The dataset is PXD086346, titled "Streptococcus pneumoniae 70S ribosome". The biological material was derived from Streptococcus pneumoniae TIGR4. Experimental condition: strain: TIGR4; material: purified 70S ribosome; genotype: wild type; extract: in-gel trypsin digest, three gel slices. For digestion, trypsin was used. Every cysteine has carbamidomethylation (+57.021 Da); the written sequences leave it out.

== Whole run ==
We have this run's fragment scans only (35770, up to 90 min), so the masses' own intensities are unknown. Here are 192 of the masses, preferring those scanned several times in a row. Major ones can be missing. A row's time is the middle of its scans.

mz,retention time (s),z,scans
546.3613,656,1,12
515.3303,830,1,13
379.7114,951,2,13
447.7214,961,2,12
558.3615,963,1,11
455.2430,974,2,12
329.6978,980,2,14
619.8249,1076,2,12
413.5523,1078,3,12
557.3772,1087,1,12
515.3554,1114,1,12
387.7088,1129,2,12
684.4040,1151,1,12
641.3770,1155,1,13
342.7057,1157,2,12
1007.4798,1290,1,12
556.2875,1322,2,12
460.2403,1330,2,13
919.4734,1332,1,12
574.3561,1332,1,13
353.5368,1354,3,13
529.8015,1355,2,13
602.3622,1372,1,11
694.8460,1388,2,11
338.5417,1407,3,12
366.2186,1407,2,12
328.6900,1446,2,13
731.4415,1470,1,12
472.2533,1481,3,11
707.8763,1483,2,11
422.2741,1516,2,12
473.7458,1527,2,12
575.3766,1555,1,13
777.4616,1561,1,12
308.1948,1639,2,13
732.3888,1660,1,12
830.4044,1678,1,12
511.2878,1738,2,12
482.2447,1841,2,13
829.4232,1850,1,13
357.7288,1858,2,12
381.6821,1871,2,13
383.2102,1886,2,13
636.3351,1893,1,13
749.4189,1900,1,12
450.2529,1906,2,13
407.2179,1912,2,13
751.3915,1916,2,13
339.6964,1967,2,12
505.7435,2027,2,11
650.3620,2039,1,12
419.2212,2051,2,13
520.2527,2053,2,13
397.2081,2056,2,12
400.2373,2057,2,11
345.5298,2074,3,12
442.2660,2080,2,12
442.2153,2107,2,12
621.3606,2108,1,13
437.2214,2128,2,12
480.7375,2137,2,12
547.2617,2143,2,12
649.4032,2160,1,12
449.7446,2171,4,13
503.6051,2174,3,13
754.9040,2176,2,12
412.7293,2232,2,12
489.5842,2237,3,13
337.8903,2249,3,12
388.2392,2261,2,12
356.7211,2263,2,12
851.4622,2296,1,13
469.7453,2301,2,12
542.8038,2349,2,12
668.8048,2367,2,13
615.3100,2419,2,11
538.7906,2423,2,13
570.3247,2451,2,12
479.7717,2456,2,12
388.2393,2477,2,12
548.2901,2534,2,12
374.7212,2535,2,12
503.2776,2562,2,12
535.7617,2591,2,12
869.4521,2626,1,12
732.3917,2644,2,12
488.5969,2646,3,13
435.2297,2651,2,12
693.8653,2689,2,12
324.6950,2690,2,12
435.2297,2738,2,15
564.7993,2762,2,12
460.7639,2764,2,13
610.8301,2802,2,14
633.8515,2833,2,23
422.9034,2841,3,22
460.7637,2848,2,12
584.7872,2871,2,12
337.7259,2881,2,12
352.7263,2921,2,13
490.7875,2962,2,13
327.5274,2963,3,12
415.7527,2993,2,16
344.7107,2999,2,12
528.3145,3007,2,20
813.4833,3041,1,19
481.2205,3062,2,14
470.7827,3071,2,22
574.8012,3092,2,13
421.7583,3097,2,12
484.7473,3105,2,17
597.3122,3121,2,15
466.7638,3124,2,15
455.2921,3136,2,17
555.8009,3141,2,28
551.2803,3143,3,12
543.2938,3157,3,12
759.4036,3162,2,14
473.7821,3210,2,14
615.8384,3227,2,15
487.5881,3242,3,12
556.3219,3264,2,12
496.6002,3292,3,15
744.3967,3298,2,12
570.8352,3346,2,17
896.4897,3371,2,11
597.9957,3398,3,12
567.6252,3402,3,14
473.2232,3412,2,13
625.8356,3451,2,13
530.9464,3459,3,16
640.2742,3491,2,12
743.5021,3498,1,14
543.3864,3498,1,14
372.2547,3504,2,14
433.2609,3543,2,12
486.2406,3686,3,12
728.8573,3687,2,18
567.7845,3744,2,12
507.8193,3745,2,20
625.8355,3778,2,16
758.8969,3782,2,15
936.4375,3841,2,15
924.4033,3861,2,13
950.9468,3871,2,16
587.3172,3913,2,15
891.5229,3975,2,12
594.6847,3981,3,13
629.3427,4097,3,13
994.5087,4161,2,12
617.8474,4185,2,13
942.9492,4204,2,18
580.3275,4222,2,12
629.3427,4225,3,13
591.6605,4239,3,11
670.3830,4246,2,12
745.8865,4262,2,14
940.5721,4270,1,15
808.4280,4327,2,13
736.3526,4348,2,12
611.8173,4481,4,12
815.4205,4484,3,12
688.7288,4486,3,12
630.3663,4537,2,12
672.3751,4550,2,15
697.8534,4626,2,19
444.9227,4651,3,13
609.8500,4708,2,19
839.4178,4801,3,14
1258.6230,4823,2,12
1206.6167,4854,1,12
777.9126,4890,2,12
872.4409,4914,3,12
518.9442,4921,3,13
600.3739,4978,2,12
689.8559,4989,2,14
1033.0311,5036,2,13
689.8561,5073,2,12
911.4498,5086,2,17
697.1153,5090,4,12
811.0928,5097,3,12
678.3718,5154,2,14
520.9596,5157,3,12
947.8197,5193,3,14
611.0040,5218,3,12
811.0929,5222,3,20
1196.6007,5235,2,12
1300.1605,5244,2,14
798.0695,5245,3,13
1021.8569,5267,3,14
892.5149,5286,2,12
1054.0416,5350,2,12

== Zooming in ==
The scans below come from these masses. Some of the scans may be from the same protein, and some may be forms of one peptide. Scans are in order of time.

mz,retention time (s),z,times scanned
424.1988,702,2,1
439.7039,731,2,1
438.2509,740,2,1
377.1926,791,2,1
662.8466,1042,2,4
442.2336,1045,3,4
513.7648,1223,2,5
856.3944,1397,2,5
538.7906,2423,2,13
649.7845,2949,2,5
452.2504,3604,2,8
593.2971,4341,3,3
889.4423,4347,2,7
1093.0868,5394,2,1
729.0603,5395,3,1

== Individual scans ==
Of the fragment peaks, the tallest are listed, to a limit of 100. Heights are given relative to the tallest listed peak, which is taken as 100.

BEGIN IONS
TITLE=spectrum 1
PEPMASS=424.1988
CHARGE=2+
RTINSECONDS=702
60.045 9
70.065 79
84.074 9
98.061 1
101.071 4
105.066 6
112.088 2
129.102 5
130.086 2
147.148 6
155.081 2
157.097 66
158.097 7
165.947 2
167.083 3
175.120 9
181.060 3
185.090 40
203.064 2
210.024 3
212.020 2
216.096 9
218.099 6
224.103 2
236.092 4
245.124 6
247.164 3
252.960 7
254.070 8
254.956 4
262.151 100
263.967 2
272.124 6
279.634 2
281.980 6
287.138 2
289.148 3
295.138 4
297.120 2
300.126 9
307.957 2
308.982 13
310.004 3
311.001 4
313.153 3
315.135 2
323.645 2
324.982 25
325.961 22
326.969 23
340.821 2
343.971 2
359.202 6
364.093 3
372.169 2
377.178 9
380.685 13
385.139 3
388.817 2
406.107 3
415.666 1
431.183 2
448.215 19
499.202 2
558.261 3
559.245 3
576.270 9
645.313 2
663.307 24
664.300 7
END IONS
Match: SPSQADSR 99%
Peak identities:
- y1, 175.120
- y2, 262.151
- y3, 377.178
- y4, 448.215
- y5, 576.270
- y6, 663.307
- y7++, 380.685
- b2, 185.090
- b3, 272.124
- y2-NH3, 245.124
- y4-NH3, 431.183
- y4-NH3++, 216.096
- y5-H2O, 558.261
- y5-NH3, 559.245
- y5-H2O++, 279.634
- y6-NH3++, 323.645
- y7-NH3++, 372.169
- b2-H2O, 167.083
- a1, 60.045
- a2, 157.097
- int. PSQ-H2O, 295.138
- int. PSQ, 313.153
- immonium P, 70.065
- immonium Q, 101.071
- immonium R-NH3, 112.088

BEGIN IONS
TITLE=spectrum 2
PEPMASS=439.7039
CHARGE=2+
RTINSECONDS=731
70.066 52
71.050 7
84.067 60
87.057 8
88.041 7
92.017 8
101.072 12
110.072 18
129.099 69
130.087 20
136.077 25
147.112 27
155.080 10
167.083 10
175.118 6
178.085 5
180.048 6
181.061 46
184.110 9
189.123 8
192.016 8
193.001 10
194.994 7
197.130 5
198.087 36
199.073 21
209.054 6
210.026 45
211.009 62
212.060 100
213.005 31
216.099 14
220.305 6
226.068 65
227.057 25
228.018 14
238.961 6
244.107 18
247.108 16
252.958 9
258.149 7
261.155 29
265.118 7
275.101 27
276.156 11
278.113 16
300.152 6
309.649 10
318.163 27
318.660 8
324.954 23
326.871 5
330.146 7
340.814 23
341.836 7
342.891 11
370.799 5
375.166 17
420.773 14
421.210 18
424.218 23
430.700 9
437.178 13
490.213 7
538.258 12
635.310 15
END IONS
Match: QDPNYNK 85% or anything else 15%
Peak identities:
- y1, 147.112
- y2, 261.155
- y3, 424.218
- y4, 538.258
- y5, 635.310
- y5++, 318.163
- y1-NH3, 130.087
- y5-NH3++, 309.649
- b4-H2O, 437.178
- a1, 101.072
- a2, 216.099
- prec-H2O++, 430.700
- int. PNY, 375.166
- immonium P, 70.066
- immonium N, 87.057
- immonium Y, 136.077

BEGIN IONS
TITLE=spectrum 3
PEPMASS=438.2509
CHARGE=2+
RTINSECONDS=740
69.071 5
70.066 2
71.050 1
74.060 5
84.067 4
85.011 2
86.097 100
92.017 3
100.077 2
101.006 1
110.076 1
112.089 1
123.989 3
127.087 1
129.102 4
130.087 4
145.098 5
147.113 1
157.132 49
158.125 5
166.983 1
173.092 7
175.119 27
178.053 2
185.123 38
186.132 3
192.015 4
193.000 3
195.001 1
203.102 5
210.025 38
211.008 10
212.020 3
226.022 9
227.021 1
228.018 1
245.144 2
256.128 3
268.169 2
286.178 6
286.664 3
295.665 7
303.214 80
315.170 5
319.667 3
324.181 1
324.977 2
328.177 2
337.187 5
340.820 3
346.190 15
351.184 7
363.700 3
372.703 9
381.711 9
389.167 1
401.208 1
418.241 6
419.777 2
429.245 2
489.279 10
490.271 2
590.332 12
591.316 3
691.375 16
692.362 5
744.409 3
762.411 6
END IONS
Match: IATTADKR 99%
Peak identities:
- y1, 175.119
- y2, 303.214
- y3, 418.241
- y4, 489.279
- y4++, 245.144
- y5, 590.332
- y5++, 295.665
- y6, 691.375
- y6++, 346.190
- y7, 762.411
- y7++, 381.711
- b3, 286.178
- y3-NH3, 401.208
- y5-H2O++, 286.664
- y6-H2O++, 337.187
- y7-H2O, 744.409
- y7-H2O++, 372.703
- b3-H2O, 268.169
- a2, 157.132
- prec-H2O++, 429.245
- int. AT-CO, 145.098
- int. AT, 173.092
- int. TT, 203.102
- int. TTAD, 389.167
- immonium T, 74.060
- immonium L/I, 86.097
- immonium R-NH3, 112.089

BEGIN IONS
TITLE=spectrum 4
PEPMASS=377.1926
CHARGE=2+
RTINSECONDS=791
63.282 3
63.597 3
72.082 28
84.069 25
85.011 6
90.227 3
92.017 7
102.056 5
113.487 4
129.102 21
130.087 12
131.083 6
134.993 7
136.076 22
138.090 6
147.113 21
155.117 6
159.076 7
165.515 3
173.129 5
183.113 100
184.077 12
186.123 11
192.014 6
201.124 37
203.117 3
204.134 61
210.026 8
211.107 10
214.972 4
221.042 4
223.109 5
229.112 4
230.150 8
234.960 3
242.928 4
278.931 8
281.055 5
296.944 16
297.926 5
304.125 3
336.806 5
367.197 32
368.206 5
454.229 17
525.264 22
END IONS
Match: EVASYGK 95%
Peak identities:
- y1, 147.113
- y2, 204.134
- y3, 367.197
- y4, 454.229
- y5, 525.264
- y1-H2O, 129.102
- y1-NH3, 130.087
- y2-H2O, 186.123
- b2-H2O, 211.107
- a1, 102.056
- a2, 201.124
- int. AS-CO, 131.083
- int. AS, 159.076
- immonium V, 72.082
- immonium Y, 136.076

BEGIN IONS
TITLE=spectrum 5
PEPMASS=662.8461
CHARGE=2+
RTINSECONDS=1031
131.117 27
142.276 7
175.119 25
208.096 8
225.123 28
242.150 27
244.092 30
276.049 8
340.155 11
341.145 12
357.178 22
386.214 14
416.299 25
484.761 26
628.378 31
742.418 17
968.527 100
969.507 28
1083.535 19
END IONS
Match: IQDPENPDLKR 99%
Peak identities:
- y1, 175.119
- y3, 416.299
- y5, 628.378
- y6, 742.418
- y8, 968.527
- y8++, 484.761
- y9, 1083.535
- b2, 242.150
- b3, 357.178
- b2-NH3, 225.123
- b3-NH3, 340.155
- int. QD, 244.092
- int. QDP, 341.145

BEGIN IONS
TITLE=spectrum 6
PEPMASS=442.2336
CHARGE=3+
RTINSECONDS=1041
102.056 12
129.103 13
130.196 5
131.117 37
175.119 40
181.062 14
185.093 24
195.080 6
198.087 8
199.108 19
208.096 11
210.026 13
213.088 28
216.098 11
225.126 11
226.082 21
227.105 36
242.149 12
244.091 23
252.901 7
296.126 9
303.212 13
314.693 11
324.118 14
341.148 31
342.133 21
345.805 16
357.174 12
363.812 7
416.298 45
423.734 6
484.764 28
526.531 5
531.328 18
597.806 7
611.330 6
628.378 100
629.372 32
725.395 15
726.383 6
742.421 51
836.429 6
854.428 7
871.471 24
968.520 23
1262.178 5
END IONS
Same neutral mass as scan 5, at another charge and at about the same time. The peaks in common include scan 5's b2, b3, y1, y3, y5, y6, y8 and y8++.
Match: IQDPENPDLKR 99%
Peak identities:
- y1, 175.119
- y2, 303.212
- y3, 416.298
- y4, 531.328
- y5, 628.378
- y5++, 314.693
- y6, 742.421
- y7, 871.471
- y8, 968.520
- y8++, 484.764
- b2, 242.149
- b3, 357.174
- y6-NH3, 725.395
- y7-NH3, 854.428
- b2-NH3, 225.126
- int. DP-CO, 185.093
- int. PE-CO, 199.108
- int. DP, 213.088
- int. QD-CO, 216.098
- int. PE, 227.105
- int. QD, 244.091
- int. DPE-H2O, 324.118
- int. QDP, 341.148
- int. DPE, 342.133
- immonium E, 102.056

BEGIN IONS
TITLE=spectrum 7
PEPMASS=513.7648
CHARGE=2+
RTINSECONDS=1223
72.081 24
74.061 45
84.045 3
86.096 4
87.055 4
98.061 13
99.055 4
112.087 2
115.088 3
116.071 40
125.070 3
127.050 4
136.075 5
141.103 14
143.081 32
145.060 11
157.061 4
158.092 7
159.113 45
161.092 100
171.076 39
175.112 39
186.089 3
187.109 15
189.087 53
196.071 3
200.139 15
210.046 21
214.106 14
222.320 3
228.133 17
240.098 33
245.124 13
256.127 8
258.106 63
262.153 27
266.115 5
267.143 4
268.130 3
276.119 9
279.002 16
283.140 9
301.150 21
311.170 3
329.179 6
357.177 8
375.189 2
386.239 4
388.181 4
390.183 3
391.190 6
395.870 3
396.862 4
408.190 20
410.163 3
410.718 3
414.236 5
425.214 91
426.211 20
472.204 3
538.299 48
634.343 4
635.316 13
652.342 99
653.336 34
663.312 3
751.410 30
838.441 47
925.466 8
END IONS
Match: TSSVNIYSR 99%
Peak identities:
- y2, 262.153
- y3, 425.214
- y4, 538.299
- y5, 652.342
- y6, 751.410
- y7, 838.441
- y8, 925.466
- b2, 189.087
- b3, 276.119
- b4, 375.189
- y1-NH3, 158.092
- y2-NH3, 245.124
- y3-NH3, 408.190
- y5-NH3, 635.316
- y7-H2O++, 410.718
- b2-H2O, 171.076
- b3-H2O, 258.106
- b4-H2O, 357.177
- b5-NH3, 472.204
- a1, 74.061
- a2, 161.092
- int. SV-CO, 159.113
- int. SV, 187.109
- int. NI-CO, 200.139
- int. NI, 228.133
- int. SVN-H2O, 283.140
- int. SVN, 301.150
- int. SSVN, 388.181
- int. SVNI, 414.236
- immonium V, 72.081
- immonium L/I, 86.096
- immonium N, 87.055
- immonium R-NH3, 112.087
- immonium Y, 136.075

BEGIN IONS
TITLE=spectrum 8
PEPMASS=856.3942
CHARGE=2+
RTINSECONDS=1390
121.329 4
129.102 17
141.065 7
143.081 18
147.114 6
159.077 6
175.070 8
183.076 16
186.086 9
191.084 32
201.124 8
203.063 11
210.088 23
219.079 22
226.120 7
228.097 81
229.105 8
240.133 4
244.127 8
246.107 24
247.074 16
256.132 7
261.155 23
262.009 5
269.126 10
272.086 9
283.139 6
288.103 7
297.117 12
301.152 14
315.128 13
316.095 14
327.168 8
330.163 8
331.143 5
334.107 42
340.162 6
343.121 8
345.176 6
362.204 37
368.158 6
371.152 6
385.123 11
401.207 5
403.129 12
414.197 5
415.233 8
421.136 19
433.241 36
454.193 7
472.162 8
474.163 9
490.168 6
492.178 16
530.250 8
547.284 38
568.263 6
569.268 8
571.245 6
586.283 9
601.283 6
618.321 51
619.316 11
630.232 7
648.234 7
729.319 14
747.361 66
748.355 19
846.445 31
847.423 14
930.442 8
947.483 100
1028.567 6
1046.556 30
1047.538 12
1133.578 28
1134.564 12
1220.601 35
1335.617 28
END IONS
Match: ASSMDSSVTVEANATNK 99%
Peak identities:
- y1, 147.114
- y2, 261.155
- y3, 362.204
- y4, 433.241
- y5, 547.284
- y6, 618.321
- y7, 747.361
- y8, 846.445
- y9, 947.483
- y10, 1046.556
- y11, 1133.578
- y12, 1220.601
- y13, 1335.617
- b2, 159.077
- b3, 246.107
- b5, 492.178
- y1-H2O, 129.102
- y2-NH3, 244.127
- y3-NH3, 345.176
- y4-H2O, 415.233
- y5-NH3, 530.250
- y6-NH3, 601.283
- y9-NH3, 930.442
- b2-H2O, 141.065
- b3-H2O, 228.097
- b5-H2O, 474.163
- b7-H2O, 648.234
- int. SS, 175.070
- int. AN, 186.086
- int. SM-CO, 191.084
- int. VT, 201.124
- int. SM, 219.079
- int. MD, 247.074
- int. EAN, 315.128
- int. SMD-H2O, 316.095
- int. SMD, 334.107
- int. TVEA, 401.207
- int. VEAN, 414.197
- int. SSMD, 421.136

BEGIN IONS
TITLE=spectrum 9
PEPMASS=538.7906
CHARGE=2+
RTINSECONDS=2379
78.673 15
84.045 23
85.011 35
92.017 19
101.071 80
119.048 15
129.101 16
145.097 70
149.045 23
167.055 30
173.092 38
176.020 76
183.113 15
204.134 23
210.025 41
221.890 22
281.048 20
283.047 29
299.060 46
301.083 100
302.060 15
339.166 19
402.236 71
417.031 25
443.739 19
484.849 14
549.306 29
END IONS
Match: TAQVQFPTGK 90%
Peak identities:
- y2, 204.134
- y4, 402.236
- y5, 549.306
- b2, 173.092
- y1-H2O, 129.101
- y8-H2O++, 443.739
- a2, 145.097
- immonium Q-NH3, 84.045
- immonium Q, 101.071

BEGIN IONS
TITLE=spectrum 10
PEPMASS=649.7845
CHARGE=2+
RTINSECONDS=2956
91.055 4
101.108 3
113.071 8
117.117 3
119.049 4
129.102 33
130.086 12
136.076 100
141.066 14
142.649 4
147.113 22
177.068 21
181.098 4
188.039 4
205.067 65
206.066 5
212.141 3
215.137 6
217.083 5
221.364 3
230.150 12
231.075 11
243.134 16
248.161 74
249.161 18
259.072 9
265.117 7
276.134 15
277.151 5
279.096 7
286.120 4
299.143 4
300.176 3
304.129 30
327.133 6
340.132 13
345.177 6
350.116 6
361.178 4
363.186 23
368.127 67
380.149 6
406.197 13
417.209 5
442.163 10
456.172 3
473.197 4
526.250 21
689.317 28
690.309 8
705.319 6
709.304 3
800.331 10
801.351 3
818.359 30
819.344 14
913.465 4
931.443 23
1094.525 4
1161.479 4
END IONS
Match: M[Oxidation]GYIEYYDTK 99%
Peak identities:
- y1, 147.113
- y2, 248.161
- y3, 363.186
- y4, 526.250
- y5, 689.317
- y6, 818.359
- y7, 931.443
- y8, 1094.525
- b2, 205.067
- b3, 368.127
- y1-H2O, 129.102
- y1-NH3, 130.086
- y2-H2O, 230.150
- y3-H2O, 345.177
- y6-H2O, 800.331
- b2-CH4SO, 141.066
- b3-CH4SO, 304.129
- b3-H2O, 350.116
- a2, 177.068
- a3, 340.132
- int. IE-CO, 215.137
- int. DT, 217.083
- int. IE, 243.134
- int. YD, 279.096
- int. YY, 327.133
- int. YIE, 406.197
- int. YYD, 442.163
- immonium K, 101.108
- immonium Y, 136.076

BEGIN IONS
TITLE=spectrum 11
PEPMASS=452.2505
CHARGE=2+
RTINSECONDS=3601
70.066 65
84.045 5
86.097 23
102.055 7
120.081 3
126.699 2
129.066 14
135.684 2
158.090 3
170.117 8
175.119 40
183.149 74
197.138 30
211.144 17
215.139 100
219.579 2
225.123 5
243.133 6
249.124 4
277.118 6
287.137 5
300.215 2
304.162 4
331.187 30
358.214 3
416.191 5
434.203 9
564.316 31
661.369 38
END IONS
Match: EIPIFER 65% or anything else 35%
Peak identities:
- y1, 175.119
- y2, 304.162
- y4, 564.316
- y5, 661.369
- y5++, 331.187
- b2, 243.133
- y1-NH3, 158.090
- y2-NH3, 287.137
- y3-NH3, 434.203
- b2-H2O, 225.123
- a1, 102.055
- a2, 215.139
- int. IP-CO, 183.149
- int. IP, 211.144
- int. FE-CO, 249.124
- int. FE, 277.118
- int. PIF, 358.214
- immonium P, 70.066
- immonium E-H2O, 84.045
- immonium L/I, 86.097
- immonium F, 120.081

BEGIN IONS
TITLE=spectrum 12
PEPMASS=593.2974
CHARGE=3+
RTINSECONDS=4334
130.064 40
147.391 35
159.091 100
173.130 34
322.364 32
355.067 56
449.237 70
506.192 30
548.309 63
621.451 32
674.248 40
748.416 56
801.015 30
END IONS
Match: FENDPAIGWSLVGSGTK 90%
Peak identities:
- y5, 449.237
- y6, 548.309
- y8, 748.416
- b4, 506.192
- immonium W, 159.091

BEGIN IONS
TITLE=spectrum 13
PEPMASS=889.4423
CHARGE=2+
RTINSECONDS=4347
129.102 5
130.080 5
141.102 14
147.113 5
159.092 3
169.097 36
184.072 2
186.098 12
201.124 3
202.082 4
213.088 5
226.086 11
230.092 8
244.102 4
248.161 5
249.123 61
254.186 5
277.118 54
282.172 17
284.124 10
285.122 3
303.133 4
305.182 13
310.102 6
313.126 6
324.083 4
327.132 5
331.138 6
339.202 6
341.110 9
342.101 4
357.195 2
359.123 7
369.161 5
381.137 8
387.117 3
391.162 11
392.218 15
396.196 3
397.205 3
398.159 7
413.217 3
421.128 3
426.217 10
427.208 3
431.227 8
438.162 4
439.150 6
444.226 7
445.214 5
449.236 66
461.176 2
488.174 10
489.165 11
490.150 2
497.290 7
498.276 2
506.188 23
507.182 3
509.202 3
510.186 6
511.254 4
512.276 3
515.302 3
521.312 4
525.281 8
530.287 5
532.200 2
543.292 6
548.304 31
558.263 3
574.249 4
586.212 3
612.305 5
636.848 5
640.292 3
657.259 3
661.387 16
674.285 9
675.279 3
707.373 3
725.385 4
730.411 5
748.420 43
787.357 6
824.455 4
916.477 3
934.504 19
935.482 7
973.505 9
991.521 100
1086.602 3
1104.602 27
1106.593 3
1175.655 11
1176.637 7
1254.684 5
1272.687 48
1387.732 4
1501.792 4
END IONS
The same neutral mass as scan 12, at another charge and at about the same time. The peaks in common include scan 12's b4, y5, y6 and y8.
Match: FENDPAIGWSLVGSGTK 99%
Peak identities:
- y1, 147.113
- y2, 248.161
- y3, 305.182
- y4, 392.218
- y5, 449.236
- y6, 548.304
- y7, 661.387
- y8, 748.420
- y9, 934.504
- y10, 991.521
- y11, 1104.602
- y12, 1175.655
- y13, 1272.687
- y13++, 636.848
- y14, 1387.732
- b2, 277.118
- b3, 391.162
- b4, 506.188
- b6, 674.285
- b7, 787.357
- y1-H2O, 129.102
- y5-H2O, 431.227
- y6-H2O, 530.287
- y8-H2O, 730.411
- y10-H2O, 973.505
- y11-H2O, 1086.602
- y13-H2O, 1254.684
- b4-H2O, 488.174
- b4-NH3, 489.165
- b5-NH3, 586.212
- b6-NH3, 657.259
- a2, 249.123
- int. PA-CO, 141.102
- int. PA, 169.097
- int. GSG-H2O, 184.072
- int. SL, 201.124
- int. GSG, 202.082
- int. DP, 213.088
- int. DPA, 284.124
- int. NDP, 327.132
- int. GWS, 331.138
- int. PAIG, 339.202
- int. IGWS, 444.226
- int. PAIGW, 525.281
- immonium W, 159.092

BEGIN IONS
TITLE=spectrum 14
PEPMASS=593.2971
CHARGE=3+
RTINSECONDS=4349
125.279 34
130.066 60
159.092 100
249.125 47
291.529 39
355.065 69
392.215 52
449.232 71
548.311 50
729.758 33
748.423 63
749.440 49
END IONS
The same neutral mass as scan 13, at another charge and at about the same time. The peaks in common include scan 13's y4, y5, y6 and y8.
Match: FENDPAIGWSLVGSGTK 90%
Peak identities:
- y4, 392.215
- y5, 449.232
- y6, 548.311
- y8, 748.423
- a2, 249.125
- immonium W, 159.092

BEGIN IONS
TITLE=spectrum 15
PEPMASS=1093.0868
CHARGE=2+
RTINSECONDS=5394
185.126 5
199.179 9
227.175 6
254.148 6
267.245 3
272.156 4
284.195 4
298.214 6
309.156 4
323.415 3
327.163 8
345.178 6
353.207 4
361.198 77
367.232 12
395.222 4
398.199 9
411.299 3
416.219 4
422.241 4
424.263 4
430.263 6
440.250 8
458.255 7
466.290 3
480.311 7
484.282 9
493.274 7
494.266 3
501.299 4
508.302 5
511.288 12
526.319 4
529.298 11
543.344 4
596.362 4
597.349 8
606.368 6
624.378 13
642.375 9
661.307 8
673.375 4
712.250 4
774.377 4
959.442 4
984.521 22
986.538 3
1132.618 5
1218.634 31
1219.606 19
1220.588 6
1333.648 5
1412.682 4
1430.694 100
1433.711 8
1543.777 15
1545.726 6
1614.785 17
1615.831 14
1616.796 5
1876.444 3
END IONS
Match: LIGSSIALPDSFPILGAGDWR 95%
Peak identities:
- y2, 361.198
- y6, 661.307
- y7, 774.377
- y9, 984.521
- y11, 1218.634
- y12, 1333.648
- y13, 1430.694
- y14, 1543.777
- b2, 227.175
- b3, 284.195
- b5, 458.255
- b7, 642.375
- y13-H2O, 1412.682
- b5-H2O, 440.250
- b7-H2O, 624.378
- a2, 199.179
- a5, 430.263
- int. IA, 185.126
- int. SIA-H2O, 254.148
- int. SIA, 272.156
- int. IGSS, 345.178

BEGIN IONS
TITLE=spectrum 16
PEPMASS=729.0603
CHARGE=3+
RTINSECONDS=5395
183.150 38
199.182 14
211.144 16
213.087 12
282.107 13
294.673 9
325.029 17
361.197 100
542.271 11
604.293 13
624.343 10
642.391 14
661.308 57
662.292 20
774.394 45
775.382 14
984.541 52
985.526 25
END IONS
Same neutral mass as scan 15, at another charge and at about the same time. Recurring here: scan 15's b7, y2, y6, y7 and y9.
Match: LIGSSIALPDSFPILGAGDWR 90%
Peak identities:
- y2, 361.197
- y5, 604.293
- y6, 661.308
- y7, 774.394
- y9, 984.541
- b7, 642.391
- a2, 199.182

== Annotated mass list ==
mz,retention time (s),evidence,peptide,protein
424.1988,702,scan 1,SPSQADSR,amiC
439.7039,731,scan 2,QDPNYNK,amiC
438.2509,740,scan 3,IATTADKR,amiC
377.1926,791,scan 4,EVASYGK,amiC
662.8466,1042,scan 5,IQDPENPDLKR,amiC
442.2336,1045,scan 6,IQDPENPDLKR,amiC
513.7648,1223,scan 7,TSSVNIYSR,amiC
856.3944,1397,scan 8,ASSMDSSVTVEANATNK,amiC
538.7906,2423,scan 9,TAQVQFPTGK,amiC
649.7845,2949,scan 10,M[Oxidation]GYIEYYDTK,amiC
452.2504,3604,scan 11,EIPIFER (uncertain),"amiC, if the peptide is right"
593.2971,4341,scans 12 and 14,FENDPAIGWSLVGSGTK,amiC
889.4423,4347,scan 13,FENDPAIGWSLVGSGTK,amiC
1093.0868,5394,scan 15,LIGSSIALPDSFPILGAGDWR,amiC
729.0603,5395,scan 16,LIGSSIALPDSFPILGAGDWR,amiC

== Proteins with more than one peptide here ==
- Scans 1, 2, 3, 4, 5, 6, 7, 8, 9, 10, 12, 13, 14, 15 and 16: 11 peptides of Oligopeptide transport system permease protein AmiC (amiC, P0A4M7). These scans cover residues 39-53, 64-73, 79-95, 148-158, 162-178, 226-235, 237-245, 249-263 and 338-358 of its 498 residues. Scan 11 may belong here too.